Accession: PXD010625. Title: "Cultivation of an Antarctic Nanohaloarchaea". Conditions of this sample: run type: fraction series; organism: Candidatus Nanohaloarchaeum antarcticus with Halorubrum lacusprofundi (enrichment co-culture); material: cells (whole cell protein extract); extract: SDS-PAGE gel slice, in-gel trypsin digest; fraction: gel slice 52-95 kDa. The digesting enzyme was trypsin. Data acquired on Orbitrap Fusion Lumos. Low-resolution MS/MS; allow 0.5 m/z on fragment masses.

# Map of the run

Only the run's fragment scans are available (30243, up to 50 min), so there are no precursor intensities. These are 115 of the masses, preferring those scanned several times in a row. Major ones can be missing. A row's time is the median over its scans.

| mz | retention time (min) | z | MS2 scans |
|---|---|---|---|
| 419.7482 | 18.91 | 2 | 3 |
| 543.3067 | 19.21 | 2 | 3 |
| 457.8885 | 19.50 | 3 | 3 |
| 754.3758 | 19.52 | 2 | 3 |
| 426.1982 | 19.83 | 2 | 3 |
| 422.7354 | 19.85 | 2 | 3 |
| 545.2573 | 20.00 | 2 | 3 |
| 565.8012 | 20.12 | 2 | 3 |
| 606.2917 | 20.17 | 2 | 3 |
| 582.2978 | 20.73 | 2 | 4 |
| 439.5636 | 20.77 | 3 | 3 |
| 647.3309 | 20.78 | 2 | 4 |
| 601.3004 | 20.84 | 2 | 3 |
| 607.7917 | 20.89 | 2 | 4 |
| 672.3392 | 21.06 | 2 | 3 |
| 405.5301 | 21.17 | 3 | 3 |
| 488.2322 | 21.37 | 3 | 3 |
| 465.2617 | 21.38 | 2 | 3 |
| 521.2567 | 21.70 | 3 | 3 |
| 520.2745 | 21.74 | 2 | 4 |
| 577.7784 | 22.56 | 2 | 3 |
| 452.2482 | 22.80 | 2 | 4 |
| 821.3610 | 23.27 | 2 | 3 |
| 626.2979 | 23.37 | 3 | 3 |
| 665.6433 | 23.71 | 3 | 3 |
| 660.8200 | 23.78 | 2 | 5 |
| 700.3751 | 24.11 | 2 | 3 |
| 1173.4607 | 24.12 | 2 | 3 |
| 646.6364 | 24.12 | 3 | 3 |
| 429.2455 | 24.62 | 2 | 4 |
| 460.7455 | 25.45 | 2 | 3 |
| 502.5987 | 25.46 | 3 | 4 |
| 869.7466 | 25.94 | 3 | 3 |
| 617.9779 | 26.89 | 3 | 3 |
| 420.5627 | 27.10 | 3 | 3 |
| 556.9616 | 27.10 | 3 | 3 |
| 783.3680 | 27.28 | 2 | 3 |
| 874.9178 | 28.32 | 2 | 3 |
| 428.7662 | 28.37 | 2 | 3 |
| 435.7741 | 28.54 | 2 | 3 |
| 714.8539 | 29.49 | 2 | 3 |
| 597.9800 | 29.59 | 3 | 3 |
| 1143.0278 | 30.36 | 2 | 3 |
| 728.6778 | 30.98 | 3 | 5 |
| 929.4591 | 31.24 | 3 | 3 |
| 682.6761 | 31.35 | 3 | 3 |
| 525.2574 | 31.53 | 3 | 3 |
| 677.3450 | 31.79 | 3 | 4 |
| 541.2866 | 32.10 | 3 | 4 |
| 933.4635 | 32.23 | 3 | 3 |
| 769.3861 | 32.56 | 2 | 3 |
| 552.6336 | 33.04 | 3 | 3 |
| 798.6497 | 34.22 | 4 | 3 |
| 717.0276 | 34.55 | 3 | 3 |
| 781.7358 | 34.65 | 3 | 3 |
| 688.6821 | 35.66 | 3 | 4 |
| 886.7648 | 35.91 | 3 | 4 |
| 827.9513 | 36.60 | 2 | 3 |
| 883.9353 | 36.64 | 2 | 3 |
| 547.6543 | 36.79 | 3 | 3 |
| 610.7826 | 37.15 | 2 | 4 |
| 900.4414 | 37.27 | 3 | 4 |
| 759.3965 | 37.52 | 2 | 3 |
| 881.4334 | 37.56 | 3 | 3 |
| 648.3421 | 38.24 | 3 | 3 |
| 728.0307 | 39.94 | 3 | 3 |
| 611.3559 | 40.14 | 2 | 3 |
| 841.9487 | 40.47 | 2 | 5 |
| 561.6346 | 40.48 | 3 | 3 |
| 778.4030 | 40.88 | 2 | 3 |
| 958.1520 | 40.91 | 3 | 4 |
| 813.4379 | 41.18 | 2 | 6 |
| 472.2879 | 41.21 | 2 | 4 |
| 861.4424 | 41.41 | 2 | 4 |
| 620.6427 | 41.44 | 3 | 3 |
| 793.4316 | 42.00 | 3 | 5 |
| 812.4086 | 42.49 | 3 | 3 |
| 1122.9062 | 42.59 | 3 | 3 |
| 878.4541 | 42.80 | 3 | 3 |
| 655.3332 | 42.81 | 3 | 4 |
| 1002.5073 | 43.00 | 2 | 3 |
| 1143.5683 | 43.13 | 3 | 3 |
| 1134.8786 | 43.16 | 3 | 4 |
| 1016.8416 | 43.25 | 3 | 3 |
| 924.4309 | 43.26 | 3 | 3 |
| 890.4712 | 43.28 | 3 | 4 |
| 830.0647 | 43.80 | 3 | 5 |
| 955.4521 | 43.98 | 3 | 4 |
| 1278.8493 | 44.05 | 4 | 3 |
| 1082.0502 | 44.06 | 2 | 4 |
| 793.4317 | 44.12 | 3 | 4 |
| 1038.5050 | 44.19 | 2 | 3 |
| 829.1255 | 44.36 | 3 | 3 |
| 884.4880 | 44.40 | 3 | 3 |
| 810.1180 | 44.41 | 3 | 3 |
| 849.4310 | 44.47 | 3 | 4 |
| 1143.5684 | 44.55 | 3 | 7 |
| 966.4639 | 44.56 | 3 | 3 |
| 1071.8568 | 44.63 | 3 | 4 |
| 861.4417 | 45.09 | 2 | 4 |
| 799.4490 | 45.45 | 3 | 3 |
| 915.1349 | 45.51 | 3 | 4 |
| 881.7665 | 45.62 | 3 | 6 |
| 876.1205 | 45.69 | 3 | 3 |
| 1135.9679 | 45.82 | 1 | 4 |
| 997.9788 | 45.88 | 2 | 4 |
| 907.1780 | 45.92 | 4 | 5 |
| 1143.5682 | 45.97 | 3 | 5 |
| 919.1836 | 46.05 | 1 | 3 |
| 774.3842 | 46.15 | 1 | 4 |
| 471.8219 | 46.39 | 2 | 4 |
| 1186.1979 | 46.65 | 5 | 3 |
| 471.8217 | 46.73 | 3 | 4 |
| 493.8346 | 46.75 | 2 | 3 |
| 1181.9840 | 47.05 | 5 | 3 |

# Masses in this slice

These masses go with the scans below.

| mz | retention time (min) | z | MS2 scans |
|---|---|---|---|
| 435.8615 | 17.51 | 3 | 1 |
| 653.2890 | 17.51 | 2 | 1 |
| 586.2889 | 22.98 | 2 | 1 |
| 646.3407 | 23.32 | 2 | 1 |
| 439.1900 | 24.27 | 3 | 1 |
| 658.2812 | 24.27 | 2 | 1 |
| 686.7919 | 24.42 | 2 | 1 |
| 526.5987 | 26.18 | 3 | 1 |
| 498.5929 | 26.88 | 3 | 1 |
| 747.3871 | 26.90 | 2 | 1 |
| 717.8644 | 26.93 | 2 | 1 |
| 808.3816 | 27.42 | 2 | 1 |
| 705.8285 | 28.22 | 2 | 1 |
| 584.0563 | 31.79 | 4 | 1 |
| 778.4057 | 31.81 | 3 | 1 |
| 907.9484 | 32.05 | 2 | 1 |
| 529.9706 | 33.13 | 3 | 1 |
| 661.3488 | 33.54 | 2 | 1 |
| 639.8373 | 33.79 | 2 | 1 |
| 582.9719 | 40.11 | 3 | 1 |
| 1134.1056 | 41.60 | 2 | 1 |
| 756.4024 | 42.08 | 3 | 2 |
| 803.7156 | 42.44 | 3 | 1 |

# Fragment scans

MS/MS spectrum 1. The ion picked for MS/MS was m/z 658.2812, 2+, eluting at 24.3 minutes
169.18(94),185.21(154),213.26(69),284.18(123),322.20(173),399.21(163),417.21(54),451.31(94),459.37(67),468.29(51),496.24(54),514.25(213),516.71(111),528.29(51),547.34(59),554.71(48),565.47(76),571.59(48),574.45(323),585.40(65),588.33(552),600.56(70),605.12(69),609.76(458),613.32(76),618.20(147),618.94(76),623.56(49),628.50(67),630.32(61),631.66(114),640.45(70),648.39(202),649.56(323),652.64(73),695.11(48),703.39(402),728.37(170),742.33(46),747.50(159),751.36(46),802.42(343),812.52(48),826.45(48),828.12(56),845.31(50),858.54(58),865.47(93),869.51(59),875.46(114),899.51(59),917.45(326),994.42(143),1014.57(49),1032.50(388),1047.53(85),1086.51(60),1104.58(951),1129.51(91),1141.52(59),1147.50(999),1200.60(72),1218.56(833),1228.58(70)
Candidate: PADDDVDHEFR
How sure: very strong, 99%
Peaks accounted for: 322.20 (y(2) +FR); 451.31 (y(3) +E); 588.33 (y(4) +H); 703.39 (y(5) +D); 802.42 (y(6) +V); 917.45 (y(7) +D); 459.37 (y(7)^2); 1032.50 (y(8) +D); 516.71 (y(8)^2); 1147.50 (y(9) +D); 574.45 (y(9)^2); 1218.56 (y(10) +A); 609.76 (y(10)^2); 169.18 (b(2) +PA); 284.18 (b(3) +D); 399.21 (b(4) +D); 514.25 (b(5) +D); 613.32 (b(6) +V); 728.37 (b(7) +D); 865.47 (b(8) +H); 994.42 (b(9) +E); 1141.52 (b(10) +F); 899.51 (y(7)-18); 1014.57 (y(8)-18); 1129.51 (y(9)-18); 1200.60 (y(10)-18); 496.24 (b(5)-18); 585.40 (a(6)); 649.56 (parent-18^2)

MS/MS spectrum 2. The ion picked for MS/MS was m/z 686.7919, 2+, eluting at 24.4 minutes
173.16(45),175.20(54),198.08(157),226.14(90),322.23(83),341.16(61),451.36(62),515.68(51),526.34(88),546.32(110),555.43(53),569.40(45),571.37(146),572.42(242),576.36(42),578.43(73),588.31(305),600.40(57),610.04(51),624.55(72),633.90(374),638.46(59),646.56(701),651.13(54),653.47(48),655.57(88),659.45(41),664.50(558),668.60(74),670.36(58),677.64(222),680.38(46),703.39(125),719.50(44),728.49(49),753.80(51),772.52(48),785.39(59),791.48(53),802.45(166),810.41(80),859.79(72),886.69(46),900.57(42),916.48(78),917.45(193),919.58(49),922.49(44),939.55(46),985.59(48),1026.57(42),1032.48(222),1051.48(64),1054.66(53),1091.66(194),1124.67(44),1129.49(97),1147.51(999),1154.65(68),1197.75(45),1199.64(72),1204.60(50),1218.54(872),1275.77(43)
Compared with scan 1, the neutral mass is about 57.02 Da heavier. Recurring here: scan 1's y(3), y(4), y(5), y(6), y(7), y(8), y(9) and y(10). Moved by the same mass: scan 1's b(2) to 226.14, b(3) to 341.16, b(6) to 670.36, b(8) to 922.49, b(9) to 1051.48.
Candidate: (cam)-PADDDVDHEFR
How sure: weak, 50%
Peaks accounted for: 175.20 (y(1) +R); 322.23 (y(2) +F); 451.36 (y(3) +E); 588.31 (y(4) +H); 703.39 (y(5) +D); 802.45 (y(6) +V); 917.45 (y(7) +D); 1032.48 (y(8) +D); 1147.51 (y(9) +D); 1218.54 (y(10) +A); 226.14 (b(2) +(cam)-PA); 341.16 (b(3) +D); 670.36 (b(6) +DDV); 922.49 (b(8) +DH); 1051.48 (b(9) +E); 526.34 (b(9)^2); 1129.49 (y(9)-18); 198.08 (a(2)); 571.37 (b(5) or y(4)-17); 677.64 (parent-18^2)

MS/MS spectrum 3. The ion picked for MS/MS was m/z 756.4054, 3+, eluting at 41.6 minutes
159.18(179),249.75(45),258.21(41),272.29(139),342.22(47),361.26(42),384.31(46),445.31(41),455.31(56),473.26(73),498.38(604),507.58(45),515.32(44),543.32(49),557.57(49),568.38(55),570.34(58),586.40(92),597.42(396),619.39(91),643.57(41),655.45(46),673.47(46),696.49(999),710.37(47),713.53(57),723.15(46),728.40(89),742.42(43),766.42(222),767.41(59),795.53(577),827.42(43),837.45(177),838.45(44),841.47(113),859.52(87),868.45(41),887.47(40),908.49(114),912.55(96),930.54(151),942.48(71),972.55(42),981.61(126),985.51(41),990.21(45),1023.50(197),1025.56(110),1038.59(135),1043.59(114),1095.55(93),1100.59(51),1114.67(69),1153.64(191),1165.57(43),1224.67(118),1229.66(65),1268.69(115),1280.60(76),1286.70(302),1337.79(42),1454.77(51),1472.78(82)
Candidate: ASGSGILSSVALADGWVVVPEPR
How sure: very strong, 99%
Peaks accounted for: 272.29 (y(2) +PR); 498.38 (y(4) +PE); 249.75 (y(4)^2); 597.42 (y(5) +V); 696.49 (y(6) +V); 795.53 (y(7) +V); 981.61 (y(8) +W); 1038.59 (y(9) +G); 1153.64 (y(10) +D); 1224.67 (y(11) +A); 1337.79 (y(12) +L); 473.26 (b(6)); 586.40 (b(7) +L); 673.47 (b(8) +S); 859.52 (b(10) +SV); 930.54 (b(11) +A); 1043.59 (b(12) +L); 1114.67 (b(13) +A); 1229.66 (b(14) +D); 1286.70 (b(15) +G); 1472.78 (b(16) +W); 384.31 (y(3)-17); 342.22 (b(5)-18); 455.31 (b(6)-18); 568.38 (b(7)-18); 655.45 (b(8)-18); 742.42 (b(9)-18); 912.55 (b(11)-18); 1025.56 (b(12)-18); 1268.69 (b(15)-18); 1454.77 (b(16)-18); 445.31 (a(6)); 841.47 (y(16)^2 or b(10)-18); 159.18 (imm W)

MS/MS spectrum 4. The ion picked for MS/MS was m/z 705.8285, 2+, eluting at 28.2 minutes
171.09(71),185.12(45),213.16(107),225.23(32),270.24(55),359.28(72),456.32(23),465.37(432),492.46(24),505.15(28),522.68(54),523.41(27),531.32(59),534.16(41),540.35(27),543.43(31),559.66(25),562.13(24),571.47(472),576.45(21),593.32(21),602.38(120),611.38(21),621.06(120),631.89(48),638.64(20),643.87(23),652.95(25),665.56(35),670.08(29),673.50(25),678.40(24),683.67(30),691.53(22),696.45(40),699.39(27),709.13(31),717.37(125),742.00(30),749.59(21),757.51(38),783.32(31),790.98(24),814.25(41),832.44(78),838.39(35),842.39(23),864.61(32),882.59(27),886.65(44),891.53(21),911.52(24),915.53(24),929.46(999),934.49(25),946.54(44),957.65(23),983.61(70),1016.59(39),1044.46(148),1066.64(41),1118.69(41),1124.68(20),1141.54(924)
Candidate: GLVPDPDDAGDSPR
How sure: very strong, 99%
Peaks accounted for: 359.28 (y(3) +SPR); 531.32 (y(5) +GD); 602.38 (y(6) +A); 717.37 (y(7) +D); 832.44 (y(8) +D); 929.46 (y(9) +P); 465.37 (y(9)^2); 1044.46 (y(10) +D); 1141.54 (y(11) +P); 571.47 (y(11)^2); 621.06 (y(12)^2 +V); 171.09 (b(2) +GL); 270.24 (b(3) +V); 699.39 (y(7)-18); 911.52 (y(9)-18)

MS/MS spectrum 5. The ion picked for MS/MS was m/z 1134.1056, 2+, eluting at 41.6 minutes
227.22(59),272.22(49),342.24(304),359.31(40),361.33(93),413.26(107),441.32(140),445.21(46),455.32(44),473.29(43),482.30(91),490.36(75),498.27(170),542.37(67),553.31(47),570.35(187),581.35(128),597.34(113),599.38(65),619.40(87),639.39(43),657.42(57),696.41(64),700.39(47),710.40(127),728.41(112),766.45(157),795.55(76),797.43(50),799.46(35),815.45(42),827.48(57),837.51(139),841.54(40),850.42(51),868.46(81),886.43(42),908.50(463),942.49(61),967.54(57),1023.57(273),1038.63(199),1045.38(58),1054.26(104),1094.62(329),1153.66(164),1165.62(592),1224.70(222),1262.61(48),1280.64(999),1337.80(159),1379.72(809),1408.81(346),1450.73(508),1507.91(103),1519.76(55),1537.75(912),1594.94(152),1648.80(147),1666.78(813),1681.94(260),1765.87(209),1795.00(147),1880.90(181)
Same neutral mass as scan 3, in a different charge state and at about the same time. Shared peaks include that scan's y(4), y(5), y(6), y(7), y(9), y(10), y(11) and y(12).
Candidate: ASGSGILSSVALADGWVVVPEPR
How sure: very strong, 99%
Peaks accounted for: 272.22 (y(2) +PR); 498.27 (y(4) +PE); 597.34 (y(5) +V); 696.41 (y(6) +V); 795.55 (y(7) +V); 1038.63 (y(9) +GW); 1153.66 (y(10) +D); 1224.70 (y(11) +A); 1337.80 (y(12) +L); 1408.81 (y(13) +A); 1507.91 (y(14) +V); 1594.94 (y(15) +S); 1681.94 (y(16) +S); 1795.00 (y(17) +L); 473.29 (b(6)); 342.24 (b(5)-18); 455.32 (b(6)-18); 445.21 (a(6))

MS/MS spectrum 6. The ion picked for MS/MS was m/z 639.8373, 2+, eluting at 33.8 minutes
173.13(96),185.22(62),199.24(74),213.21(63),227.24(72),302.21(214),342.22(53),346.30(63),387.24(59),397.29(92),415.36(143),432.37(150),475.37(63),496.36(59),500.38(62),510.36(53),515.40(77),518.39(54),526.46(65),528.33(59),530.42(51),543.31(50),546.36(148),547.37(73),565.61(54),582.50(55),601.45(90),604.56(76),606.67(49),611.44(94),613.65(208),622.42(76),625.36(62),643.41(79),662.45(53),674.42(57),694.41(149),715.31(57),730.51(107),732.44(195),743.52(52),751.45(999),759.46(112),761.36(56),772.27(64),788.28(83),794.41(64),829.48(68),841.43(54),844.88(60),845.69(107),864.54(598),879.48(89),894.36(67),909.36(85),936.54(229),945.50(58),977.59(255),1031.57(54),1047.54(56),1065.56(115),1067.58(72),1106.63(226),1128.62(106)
Candidate: TAELLGFDGTVR
How sure: very strong, 99%
Peaks accounted for: 432.37 (y(4)); 547.37 (y(5) +D); 694.41 (y(6) +F); 751.45 (y(7) +G); 864.54 (y(8) +L); 977.59 (y(9) +L); 1106.63 (y(10) +E); 173.13 (b(2) +TA); 302.21 (b(3) +E); 415.36 (b(4) +L); 528.33 (b(5) +L); 732.44 (b(7) +GF); 530.42 (y(5)-17); 397.29 (b(4)-18); 510.36 (b(5)-18); 829.48 (b(8)-18); 387.24 (a(4)); 500.38 (a(5))

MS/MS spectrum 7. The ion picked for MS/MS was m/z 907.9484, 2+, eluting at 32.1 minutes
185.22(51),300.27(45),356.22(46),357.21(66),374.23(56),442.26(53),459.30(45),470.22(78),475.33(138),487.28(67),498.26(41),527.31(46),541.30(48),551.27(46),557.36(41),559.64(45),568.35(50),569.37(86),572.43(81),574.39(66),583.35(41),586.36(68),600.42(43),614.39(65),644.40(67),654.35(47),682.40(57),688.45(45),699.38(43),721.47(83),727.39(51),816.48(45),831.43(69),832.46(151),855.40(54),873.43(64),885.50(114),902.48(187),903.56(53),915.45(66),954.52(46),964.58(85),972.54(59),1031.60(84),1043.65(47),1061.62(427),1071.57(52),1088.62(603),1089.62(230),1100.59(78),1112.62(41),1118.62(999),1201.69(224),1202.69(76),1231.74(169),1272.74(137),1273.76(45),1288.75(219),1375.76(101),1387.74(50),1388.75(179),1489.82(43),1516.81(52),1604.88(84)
Candidate: AEVQDAIGEAGSDLNAVR
How sure: very strong, 99%
Peaks accounted for: 459.30 (y(4)); 572.43 (y(5) +L); 831.43 (y(8) +GSD); 902.48 (y(9) +A); 1031.60 (y(10) +E); 1088.62 (y(11) +G); 1201.69 (y(12) +I); 1272.74 (y(13) +A); 1387.74 (y(14) +D); 300.27 (b(3) +AEV); 614.39 (b(6) +QDA); 727.39 (b(7) +I); 442.26 (y(4)-17); 1071.57 (y(11)-17); 586.36 (a(6)); 699.38 (a(7)); 1100.59 (a(12)); 885.50 (y(9)-17 or a(9)); 903.56 (y(9) M+1); 1089.62 (y(11) M+1); 1202.69 (y(12) M+1); 1273.76 (y(13) M+1)

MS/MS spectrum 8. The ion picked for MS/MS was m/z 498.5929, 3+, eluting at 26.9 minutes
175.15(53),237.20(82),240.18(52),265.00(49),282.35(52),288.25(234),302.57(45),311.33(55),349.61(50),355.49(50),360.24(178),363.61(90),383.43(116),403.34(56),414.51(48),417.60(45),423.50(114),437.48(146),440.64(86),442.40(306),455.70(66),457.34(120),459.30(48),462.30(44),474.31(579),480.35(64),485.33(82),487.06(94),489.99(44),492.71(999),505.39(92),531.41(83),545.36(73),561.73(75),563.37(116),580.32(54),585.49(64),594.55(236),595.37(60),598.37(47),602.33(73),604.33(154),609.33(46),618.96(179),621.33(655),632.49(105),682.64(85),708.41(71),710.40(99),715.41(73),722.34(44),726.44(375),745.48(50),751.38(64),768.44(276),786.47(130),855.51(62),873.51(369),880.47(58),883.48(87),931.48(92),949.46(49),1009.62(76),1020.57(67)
Candidate: KPHVTYFFNGQR
How sure: very strong, 99%
Peaks accounted for: 175.15 (y(1) +R); 360.24 (y(3) +GQ); 474.31 (y(4) +N); 621.33 (y(5) +F); 311.33 (y(5)^2); 768.44 (y(6) +F); 931.48 (y(7) +Y); 462.30 (b(4)); 563.37 (b(5) +T); 282.35 (b(5)^2); 726.44 (b(6) +Y); 363.61 (b(6)^2); 873.51 (b(7) +F); 437.48 (b(7)^2); 1020.57 (b(8) +F); 440.64 (b(11)^3 +NGQ); 604.33 (y(5)-17); 751.38 (y(6)-17); 545.36 (b(5)-18); 708.41 (b(6)-18); 855.51 (b(7)-18); 457.34 (y(4)-17 or y(7)-18^2); 492.71 (parent-18^3)

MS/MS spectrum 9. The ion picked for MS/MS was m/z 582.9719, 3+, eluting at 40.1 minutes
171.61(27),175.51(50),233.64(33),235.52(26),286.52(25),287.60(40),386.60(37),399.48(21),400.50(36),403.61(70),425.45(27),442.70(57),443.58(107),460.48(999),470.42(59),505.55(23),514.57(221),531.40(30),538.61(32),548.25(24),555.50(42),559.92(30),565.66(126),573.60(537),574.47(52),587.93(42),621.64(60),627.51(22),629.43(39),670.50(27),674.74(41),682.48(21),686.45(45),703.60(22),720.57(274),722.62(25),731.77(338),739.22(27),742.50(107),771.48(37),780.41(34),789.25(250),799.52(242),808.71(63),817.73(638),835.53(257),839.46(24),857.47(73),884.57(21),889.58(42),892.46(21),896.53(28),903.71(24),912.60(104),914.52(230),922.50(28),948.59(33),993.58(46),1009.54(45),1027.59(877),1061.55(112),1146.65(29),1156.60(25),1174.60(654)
Candidate: LGDLRDELDFLGLDR
How sure: very strong, 99%
Peaks accounted for: 460.48 (y(4)); 573.60 (y(5) +L); 720.57 (y(6) +F); 835.53 (y(7) +D); 948.59 (y(8) +L); 731.77 (y(12)^2); 789.25 (y(13)^2 +D); 817.73 (y(14)^2 +G); 399.48 (b(4)); 670.50 (b(6) +RD); 799.52 (b(7) +E); 400.50 (b(7)^2); 912.60 (b(8) +L); 1027.59 (b(9) +D); 514.57 (b(9)^2); 1174.60 (b(10) +F); 574.47 (y(5) M+1)

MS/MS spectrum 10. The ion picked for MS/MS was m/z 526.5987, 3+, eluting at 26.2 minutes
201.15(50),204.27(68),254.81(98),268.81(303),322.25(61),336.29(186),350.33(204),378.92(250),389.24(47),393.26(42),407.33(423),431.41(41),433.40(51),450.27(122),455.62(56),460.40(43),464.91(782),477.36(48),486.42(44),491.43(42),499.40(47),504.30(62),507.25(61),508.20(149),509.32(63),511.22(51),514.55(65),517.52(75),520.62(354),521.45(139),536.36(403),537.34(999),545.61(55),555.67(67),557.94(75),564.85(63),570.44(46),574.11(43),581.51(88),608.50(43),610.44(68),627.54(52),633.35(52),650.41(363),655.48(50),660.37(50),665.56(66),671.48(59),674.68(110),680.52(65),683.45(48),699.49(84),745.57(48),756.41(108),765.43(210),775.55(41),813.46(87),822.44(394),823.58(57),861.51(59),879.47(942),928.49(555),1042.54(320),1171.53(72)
Candidate: RLHEYGGDISQFR
How sure: very strong, 99%
Peaks accounted for: 322.25 (y(2) +FR); 450.27 (y(3) +Q); 537.34 (y(4) +S); 650.41 (y(5) +I); 765.43 (y(6) +D); 822.44 (y(7) +G); 879.47 (y(8) +G); 1042.54 (y(9) +Y); 1171.53 (y(10) +E); 204.27 (b(3)^2 +RLH); 536.36 (b(4) +E); 268.81 (b(4)^2); 699.49 (b(5) +Y); 350.33 (b(5)^2); 756.41 (b(6) +G); 378.92 (b(6)^2); 813.46 (b(7) +G); 928.49 (b(8) +D); 464.91 (b(8)^2); 564.85 (b(10)^2 +IS); 633.35 (y(5)-17); 861.51 (y(8)-18); 389.24 (b(3)-18); 407.33 (b(3) or b(7)^2); 520.62 (parent-18^3); 823.58 (y(7) M+1)

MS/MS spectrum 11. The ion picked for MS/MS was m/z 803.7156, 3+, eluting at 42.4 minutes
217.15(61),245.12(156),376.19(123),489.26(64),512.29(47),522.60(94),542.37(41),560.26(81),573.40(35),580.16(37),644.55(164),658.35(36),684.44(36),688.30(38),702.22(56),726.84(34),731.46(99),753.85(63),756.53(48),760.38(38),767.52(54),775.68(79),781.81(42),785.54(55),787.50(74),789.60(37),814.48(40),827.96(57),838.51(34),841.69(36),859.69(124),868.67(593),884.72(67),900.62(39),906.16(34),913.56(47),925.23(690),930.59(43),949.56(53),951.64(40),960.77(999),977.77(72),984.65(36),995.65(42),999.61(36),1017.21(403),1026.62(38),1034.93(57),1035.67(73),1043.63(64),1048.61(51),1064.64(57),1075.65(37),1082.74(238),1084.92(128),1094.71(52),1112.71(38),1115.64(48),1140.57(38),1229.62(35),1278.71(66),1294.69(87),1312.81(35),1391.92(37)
Candidate: DEMLAIEGFDEDLVEELRER selected as M+1
How sure: very strong, 99%
Peaks accounted for: 573.40 (y(4)); 930.59 (y(7) +VEE); 1043.63 (y(8) +L); 522.60 (y(8)^2); 644.55 (y(10)^2 +ED); 868.67 (y(14)^2); 925.23 (y(15)^2 +I); 960.77 (y(16)^2 +A); 1017.21 (y(17)^2 +L); 1082.74 (y(18)^2 +M); 245.12 (b(2) +DE); 376.19 (b(3) +M); 489.26 (b(4) +L); 560.26 (b(5) +A); 789.60 (b(14)^2); 684.44 (y(5)-18); 814.48 (y(6)-17); 913.56 (y(7)-17); 1026.62 (y(8)-17); 1140.57 (y(9)-18); 859.69 (y(14)-18^2); 542.37 (b(5)-18); 217.15 (a(2))

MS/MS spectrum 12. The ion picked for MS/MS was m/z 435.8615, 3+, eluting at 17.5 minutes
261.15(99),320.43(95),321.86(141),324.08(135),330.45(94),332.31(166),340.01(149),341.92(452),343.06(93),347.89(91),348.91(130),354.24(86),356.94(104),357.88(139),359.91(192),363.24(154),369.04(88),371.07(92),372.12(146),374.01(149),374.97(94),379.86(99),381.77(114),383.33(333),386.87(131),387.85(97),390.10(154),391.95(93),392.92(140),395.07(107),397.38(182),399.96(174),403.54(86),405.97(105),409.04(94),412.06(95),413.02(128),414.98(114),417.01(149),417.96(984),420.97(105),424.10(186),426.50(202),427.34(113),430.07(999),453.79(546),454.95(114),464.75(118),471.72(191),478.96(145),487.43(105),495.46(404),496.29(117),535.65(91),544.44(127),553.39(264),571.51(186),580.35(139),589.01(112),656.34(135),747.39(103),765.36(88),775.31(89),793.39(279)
Candidate: EADDKDHYANK
How sure: very strong, 98%
Peaks accounted for: 261.15 (y(2) +NK); 332.31 (y(3) +A); 747.39 (y(6) +DHY); 553.39 (y(9)^2 +DDK); 589.01 (y(10)^2 +A); 495.46 (y(4) or y(8)^2); 430.07 (parent-18^3)

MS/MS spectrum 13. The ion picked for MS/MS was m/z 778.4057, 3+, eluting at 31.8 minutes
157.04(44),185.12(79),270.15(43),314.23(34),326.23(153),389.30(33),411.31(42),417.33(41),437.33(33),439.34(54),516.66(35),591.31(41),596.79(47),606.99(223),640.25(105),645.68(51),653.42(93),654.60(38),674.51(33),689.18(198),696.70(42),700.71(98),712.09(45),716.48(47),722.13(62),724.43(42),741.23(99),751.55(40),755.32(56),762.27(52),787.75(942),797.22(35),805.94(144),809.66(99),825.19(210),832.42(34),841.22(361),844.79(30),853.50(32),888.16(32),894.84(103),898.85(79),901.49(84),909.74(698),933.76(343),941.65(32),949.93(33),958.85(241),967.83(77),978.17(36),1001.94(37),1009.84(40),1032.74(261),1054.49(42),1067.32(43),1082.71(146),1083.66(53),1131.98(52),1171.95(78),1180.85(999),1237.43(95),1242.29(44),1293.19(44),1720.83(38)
Candidate: GLVFVHAETAESPYVASRPFR
How sure: strong, 90%
Peaks accounted for: 741.23 (y(13)^2); 841.22 (y(15)^2 +AE); 909.74 (y(16)^2 +H); 606.99 (y(16)^3); 958.85 (y(17)^2 +V); 1032.74 (y(18)^2 +F); 689.18 (y(18)^3); 270.15 (b(3) +GLV); 417.33 (b(4) +F); 653.42 (b(6) +VH); 724.43 (b(7) +A); 853.50 (b(8) +E); 751.55 (b(14)^2); 157.04 (y(1)-18); 716.48 (y(6)-17); 389.30 (a(4)); 654.60 (b(6) M+1)

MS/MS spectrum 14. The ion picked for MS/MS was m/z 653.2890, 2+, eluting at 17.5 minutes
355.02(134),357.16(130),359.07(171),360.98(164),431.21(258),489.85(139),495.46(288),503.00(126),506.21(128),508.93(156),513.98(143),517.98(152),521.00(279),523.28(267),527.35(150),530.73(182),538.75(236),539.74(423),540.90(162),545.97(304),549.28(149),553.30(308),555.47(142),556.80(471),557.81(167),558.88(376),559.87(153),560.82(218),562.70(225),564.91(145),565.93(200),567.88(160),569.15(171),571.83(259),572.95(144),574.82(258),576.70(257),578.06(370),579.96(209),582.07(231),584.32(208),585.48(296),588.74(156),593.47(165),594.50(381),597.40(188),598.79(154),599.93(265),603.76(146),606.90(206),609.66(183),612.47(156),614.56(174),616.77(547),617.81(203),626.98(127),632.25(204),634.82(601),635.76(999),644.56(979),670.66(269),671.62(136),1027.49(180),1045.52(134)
Candidate: EADDKDHYANK
How sure: very strong, 99%
Peaks accounted for: 495.46 (y(4)); 632.25 (y(5) +H); 553.30 (y(9)^2); 431.21 (b(4)); 1045.52 (b(9)); 1027.49 (b(9)-18); 644.56 (parent-18^2)

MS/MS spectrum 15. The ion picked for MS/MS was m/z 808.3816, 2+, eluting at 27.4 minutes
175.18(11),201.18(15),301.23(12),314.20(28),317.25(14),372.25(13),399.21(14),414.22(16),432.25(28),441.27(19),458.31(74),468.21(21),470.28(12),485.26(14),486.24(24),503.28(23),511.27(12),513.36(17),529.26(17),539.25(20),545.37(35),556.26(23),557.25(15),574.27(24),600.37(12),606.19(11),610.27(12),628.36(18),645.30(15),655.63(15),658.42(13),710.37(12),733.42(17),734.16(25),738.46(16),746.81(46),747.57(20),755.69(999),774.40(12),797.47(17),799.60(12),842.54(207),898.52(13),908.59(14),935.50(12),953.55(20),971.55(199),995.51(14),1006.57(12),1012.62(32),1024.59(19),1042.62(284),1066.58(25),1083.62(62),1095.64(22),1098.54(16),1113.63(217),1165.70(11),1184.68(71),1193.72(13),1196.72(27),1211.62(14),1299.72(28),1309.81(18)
Candidate: SDNDAAAESPLSPSVR
How sure: very strong, 99%
Peaks accounted for: 458.31 (y(4)); 545.37 (y(5) +S); 755.69 (y(7) +PL); 842.54 (y(8) +S); 971.55 (y(9) +E); 1042.62 (y(10) +A); 1113.63 (y(11) +A); 1184.68 (y(12) +A); 1299.72 (y(13) +D); 432.25 (b(4)); 503.28 (b(5) +A); 574.27 (b(6) +A); 1095.64 (y(11)-18); 486.24 (b(5)-17); 556.26 (b(6)-18)

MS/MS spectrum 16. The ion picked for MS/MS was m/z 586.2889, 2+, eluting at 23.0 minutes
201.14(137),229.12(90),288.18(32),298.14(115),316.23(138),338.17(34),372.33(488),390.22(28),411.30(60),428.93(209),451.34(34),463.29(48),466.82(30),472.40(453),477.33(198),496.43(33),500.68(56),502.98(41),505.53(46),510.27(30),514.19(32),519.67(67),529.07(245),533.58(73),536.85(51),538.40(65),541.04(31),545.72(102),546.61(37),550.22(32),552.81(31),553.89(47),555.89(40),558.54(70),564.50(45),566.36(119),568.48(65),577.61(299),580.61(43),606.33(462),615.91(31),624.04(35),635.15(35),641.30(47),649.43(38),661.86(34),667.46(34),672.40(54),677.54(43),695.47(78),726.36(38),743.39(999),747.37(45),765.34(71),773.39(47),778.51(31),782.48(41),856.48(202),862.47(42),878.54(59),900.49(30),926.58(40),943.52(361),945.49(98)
Candidate: DLTVHESQSR
How sure: very strong, 99%
Peaks accounted for: 390.22 (y(3) +QSR); 477.33 (y(4) +S); 606.33 (y(5) +E); 743.39 (y(6) +H); 372.33 (y(6)^2); 943.52 (y(8) +TV); 472.40 (y(8)^2); 529.07 (y(9)^2 +L); 229.12 (b(2) +DL); 566.36 (b(5) +TVH); 695.47 (b(6) +E); 782.48 (b(7) +S); 726.36 (y(6)-17); 926.58 (y(8)-17); 411.30 (b(4)-18); 201.14 (a(2)); 577.61 (parent-18^2)

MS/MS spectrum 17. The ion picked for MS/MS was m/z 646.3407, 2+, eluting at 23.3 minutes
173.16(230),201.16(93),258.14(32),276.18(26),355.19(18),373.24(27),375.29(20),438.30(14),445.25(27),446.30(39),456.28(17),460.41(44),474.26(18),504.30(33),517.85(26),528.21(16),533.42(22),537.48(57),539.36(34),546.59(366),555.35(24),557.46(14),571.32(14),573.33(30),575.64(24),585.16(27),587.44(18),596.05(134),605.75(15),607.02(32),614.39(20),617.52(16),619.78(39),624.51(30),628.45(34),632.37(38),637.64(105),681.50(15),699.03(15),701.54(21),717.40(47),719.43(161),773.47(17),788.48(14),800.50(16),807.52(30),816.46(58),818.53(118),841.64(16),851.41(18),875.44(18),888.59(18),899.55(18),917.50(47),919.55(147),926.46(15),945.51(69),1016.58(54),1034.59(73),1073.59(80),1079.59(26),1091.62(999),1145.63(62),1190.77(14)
Candidate: TVGDTVSKEVEK
How sure: very strong, 99%
Peaks accounted for: 276.18 (y(2) +EK); 375.29 (y(3) +V); 504.30 (y(4) +E); 632.37 (y(5) +K); 719.43 (y(6) +S); 818.53 (y(7) +V); 919.55 (y(8) +T); 460.41 (y(8)^2); 1034.59 (y(9) +D); 517.85 (y(9)^2); 1091.62 (y(10) +G); 546.59 (y(10)^2); 596.05 (y(11)^2 +V); 201.16 (b(2) +TV); 373.24 (b(4) +GD); 573.33 (b(6) +TV); 788.48 (b(8) +SK); 917.50 (b(9) +E); 1145.63 (b(11) +VE); 614.39 (y(5)-18); 701.54 (y(6)-18); 1073.59 (y(10)-18); 555.35 (b(6)-18); 173.16 (a(2)); 446.30 (a(5)); 637.64 (parent-18^2)

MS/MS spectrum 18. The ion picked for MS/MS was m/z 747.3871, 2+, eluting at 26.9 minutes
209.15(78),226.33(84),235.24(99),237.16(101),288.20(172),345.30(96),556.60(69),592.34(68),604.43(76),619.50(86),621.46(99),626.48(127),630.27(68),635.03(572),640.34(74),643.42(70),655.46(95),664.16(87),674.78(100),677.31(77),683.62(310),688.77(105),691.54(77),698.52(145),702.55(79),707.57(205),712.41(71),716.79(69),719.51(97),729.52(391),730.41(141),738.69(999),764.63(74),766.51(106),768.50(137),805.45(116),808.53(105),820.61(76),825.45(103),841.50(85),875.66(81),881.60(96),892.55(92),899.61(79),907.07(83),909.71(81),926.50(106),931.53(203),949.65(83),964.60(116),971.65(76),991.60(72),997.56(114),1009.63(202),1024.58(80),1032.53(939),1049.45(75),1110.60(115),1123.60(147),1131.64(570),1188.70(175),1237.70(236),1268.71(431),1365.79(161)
The same neutral mass as scan 8, at another charge and at about the same time. Recurring here: that scan's y(5), y(6) and y(7).
Candidate: KPHVTYFFNGQR
How sure: very strong, 99%
Peaks accounted for: 621.46 (y(5)); 768.50 (y(6) +F); 931.53 (y(7) +Y); 1032.53 (y(8) +T); 1131.64 (y(9) +V); 1268.71 (y(10) +H); 635.03 (y(10)^2); 1365.79 (y(11) +P); 683.62 (y(11)^2); 226.33 (b(2) +KP); 604.43 (y(5)-17); 209.15 (b(2)-17); 345.30 (b(3)-18); 698.52 (a(6)); 738.69 (parent-18^2)

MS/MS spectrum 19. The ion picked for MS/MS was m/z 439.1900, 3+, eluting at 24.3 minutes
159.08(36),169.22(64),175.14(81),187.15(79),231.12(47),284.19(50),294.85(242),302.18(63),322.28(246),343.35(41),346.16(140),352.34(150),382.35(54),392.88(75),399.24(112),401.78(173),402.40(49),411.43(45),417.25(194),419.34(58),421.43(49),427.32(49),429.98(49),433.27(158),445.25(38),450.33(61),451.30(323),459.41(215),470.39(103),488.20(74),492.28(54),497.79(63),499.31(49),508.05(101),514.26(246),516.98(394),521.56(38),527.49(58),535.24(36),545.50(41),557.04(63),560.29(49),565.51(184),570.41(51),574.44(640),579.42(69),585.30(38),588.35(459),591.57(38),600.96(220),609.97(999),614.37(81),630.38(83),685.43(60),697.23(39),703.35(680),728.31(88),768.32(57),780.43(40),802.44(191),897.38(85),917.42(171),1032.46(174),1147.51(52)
The same neutral mass as scan 1, in a different charge state and at about the same time. The peaks in common include that scan's y(6), y(7), y(7)^2, y(8), y(8)^2, y(9), y(9)^2 and y(10)^2.
Candidate: PADDDVDHEFR
How sure: very strong, 99%
Peaks accounted for: 175.14 (y(1) +R); 322.28 (y(2) +F); 451.30 (y(3) +E); 588.35 (y(4) +H); 294.85 (y(4)^2); 703.35 (y(5) +D); 352.34 (y(5)^2); 802.44 (y(6) +V); 401.78 (y(6)^2); 917.42 (y(7) +D); 459.41 (y(7)^2); 1032.46 (y(8) +D); 516.98 (y(8)^2); 1147.51 (y(9) +D); 574.44 (y(9)^2); 609.97 (y(10)^2 +A); 169.22 (b(2) +PA); 284.19 (b(3) +D); 399.24 (b(4) +D); 514.26 (b(5) +D); 728.31 (b(7) +VD); 497.79 (b(9)^2 +HE); 570.41 (y(4)-18); 450.33 (y(7)-18^2); 565.51 (y(9)-18^2); 600.96 (y(10)-18^2)

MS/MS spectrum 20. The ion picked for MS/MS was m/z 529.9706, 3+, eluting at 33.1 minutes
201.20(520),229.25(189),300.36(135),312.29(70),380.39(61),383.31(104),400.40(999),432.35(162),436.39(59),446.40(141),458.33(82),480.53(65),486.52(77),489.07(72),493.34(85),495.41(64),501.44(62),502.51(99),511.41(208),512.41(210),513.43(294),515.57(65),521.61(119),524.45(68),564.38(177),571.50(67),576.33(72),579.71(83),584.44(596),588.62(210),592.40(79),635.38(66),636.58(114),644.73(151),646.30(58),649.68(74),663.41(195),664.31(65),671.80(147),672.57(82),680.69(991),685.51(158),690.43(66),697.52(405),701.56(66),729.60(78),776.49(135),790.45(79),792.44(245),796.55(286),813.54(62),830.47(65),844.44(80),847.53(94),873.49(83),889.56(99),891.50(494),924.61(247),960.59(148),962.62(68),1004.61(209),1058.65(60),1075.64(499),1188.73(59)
Candidate: DLAINHQVLALPAGR
How sure: very strong, 99%
Peaks accounted for: 400.40 (y(4)); 513.43 (y(5) +L); 584.44 (y(6) +A); 697.52 (y(7) +L); 796.55 (y(8) +V); 924.61 (y(9) +Q); 588.62 (y(11)^2 +NH); 680.69 (y(13)^2 +AI); 229.25 (b(2) +DL); 300.36 (b(3) +A); 792.44 (b(7)); 891.50 (b(8) +V); 446.40 (b(8)^2); 1004.61 (b(9) +L); 1075.64 (b(10) +A); 1188.73 (b(11) +L); 383.31 (y(4)-17); 495.41 (y(5)-18); 646.30 (b(6)-18); 873.49 (b(8)-18); 1058.65 (b(10)-17); 201.20 (a(2))

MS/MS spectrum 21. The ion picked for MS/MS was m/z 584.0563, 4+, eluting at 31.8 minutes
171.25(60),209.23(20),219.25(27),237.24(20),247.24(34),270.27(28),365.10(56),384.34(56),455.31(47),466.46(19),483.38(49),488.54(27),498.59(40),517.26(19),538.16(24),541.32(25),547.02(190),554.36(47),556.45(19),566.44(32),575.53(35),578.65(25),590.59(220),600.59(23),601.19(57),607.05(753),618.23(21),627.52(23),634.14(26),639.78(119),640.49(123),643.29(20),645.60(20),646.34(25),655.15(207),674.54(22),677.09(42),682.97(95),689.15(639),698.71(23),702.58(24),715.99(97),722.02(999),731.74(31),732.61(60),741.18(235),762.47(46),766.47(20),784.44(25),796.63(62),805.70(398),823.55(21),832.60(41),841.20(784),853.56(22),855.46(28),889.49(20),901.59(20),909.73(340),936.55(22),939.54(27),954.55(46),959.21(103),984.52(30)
The same neutral mass as scan 13, at another charge and at about the same time. Shared peaks include that scan's b(3), b(8), y(13)^2, y(15)^2, y(16)^2, y(16)^3, y(17)^2 and y(18)^3.
Candidate: GLVFVHAETAESPYVASRPFR
How sure: very strong, 99%
Peaks accounted for: 575.53 (y(4)); 547.02 (y(9)^2); 590.59 (y(10)^2 +S); 655.15 (y(11)^2 +E); 741.18 (y(13)^2 +TA); 805.70 (y(14)^2 +E); 841.20 (y(15)^2 +A); 909.73 (y(16)^2 +H); 607.05 (y(16)^3); 959.21 (y(17)^2 +V); 639.78 (y(17)^3); 689.15 (y(18)^3 +F); 722.02 (y(19)^3 +V); 171.25 (b(2) +GL); 270.27 (b(3) +V); 853.56 (b(8)); 954.55 (b(9) +T); 936.55 (b(9)-18)

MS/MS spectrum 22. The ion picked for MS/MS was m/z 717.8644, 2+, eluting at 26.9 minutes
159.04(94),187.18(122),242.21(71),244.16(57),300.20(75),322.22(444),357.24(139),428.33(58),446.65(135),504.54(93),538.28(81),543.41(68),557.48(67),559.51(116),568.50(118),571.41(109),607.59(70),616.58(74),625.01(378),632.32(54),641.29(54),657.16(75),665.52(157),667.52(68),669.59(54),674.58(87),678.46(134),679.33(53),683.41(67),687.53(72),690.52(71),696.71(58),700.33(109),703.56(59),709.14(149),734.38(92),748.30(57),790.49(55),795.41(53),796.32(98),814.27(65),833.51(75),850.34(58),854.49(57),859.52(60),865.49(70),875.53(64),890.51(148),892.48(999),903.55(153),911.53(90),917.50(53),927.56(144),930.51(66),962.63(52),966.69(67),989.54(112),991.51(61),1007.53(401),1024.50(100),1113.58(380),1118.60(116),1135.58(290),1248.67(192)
Candidate: SVLQDPEKTDFR
How sure: very strong, 99%
Peaks accounted for: 322.22 (y(2) +FR); 538.28 (y(4) +TD); 795.41 (y(6) +EK); 892.48 (y(7) +P); 446.65 (y(7)^2); 1007.53 (y(8) +D); 504.54 (y(8)^2); 1135.58 (y(9) +Q); 568.50 (y(9)^2); 1248.67 (y(10) +L); 625.01 (y(10)^2); 674.58 (y(11)^2 +V); 187.18 (b(2) +SV); 300.20 (b(3) +L); 428.33 (b(4) +Q); 543.41 (b(5) +D); 1113.58 (b(10)); 875.53 (y(7)-17); 989.54 (y(8)-18); 1118.60 (y(9)-17); 559.51 (y(9)-18^2); 665.52 (y(11)-18^2); 159.04 (a(2)); 709.14 (parent-18^2)

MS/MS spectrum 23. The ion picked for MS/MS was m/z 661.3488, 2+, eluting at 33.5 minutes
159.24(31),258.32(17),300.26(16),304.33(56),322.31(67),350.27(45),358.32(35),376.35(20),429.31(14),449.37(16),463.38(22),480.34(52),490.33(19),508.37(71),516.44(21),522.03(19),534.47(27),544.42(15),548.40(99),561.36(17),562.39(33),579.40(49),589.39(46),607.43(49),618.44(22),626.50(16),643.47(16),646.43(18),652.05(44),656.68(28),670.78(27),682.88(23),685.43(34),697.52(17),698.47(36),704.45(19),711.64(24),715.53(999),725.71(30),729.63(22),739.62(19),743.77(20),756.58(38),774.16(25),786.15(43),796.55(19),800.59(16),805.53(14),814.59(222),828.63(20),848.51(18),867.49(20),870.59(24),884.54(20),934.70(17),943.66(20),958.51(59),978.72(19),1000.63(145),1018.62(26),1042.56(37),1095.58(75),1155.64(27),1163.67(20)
Candidate: GTYWVPTASALR
How sure: very strong, 99%
Peaks accounted for: 618.44 (y(6)); 715.53 (y(7) +P); 358.32 (y(7)^2); 814.59 (y(8) +V); 1000.63 (y(9) +W); 322.31 (b(3) +GTY); 508.37 (b(4) +W); 607.43 (b(5) +V); 704.45 (b(6) +P); 805.53 (b(7) +T); 698.47 (y(7)-17); 304.33 (b(3)-18); 589.39 (b(5)-18); 480.34 (a(4)); 579.40 (a(5))

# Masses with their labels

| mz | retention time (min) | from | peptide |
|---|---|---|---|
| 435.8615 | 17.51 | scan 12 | EADDKDHYANK |
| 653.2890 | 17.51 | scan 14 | EADDKDHYANK |
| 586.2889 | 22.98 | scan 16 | DLTVHESQSR |
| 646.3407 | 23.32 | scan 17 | TVGDTVSKEVEK |
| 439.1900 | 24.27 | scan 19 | PADDDVDHEFR |
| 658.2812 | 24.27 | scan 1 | PADDDVDHEFR |
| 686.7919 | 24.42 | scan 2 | (cam)-PADDDVDHEFR (uncertain) |
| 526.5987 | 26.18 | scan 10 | RLHEYGGDISQFR |
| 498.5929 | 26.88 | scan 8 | KPHVTYFFNGQR |
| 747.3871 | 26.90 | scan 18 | KPHVTYFFNGQR |
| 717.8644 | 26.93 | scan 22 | SVLQDPEKTDFR |
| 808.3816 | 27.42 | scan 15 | SDNDAAAESPLSPSVR |
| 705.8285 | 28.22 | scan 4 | GLVPDPDDAGDSPR |
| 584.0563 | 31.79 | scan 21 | GLVFVHAETAESPYVASRPFR |
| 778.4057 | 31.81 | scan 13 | GLVFVHAETAESPYVASRPFR |
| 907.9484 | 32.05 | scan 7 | AEVQDAIGEAGSDLNAVR |
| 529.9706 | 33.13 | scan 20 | DLAINHQVLALPAGR |
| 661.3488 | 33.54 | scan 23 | GTYWVPTASALR |
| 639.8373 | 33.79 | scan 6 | TAELLGFDGTVR |
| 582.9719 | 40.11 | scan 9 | LGDLRDELDFLGLDR |
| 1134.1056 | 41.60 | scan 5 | ASGSGILSSVALADGWVVVPEPR |
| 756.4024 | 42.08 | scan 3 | ASGSGILSSVALADGWVVVPEPR |
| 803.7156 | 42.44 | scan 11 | DEMLAIEGFDEDLVEELRER selected as M+1 |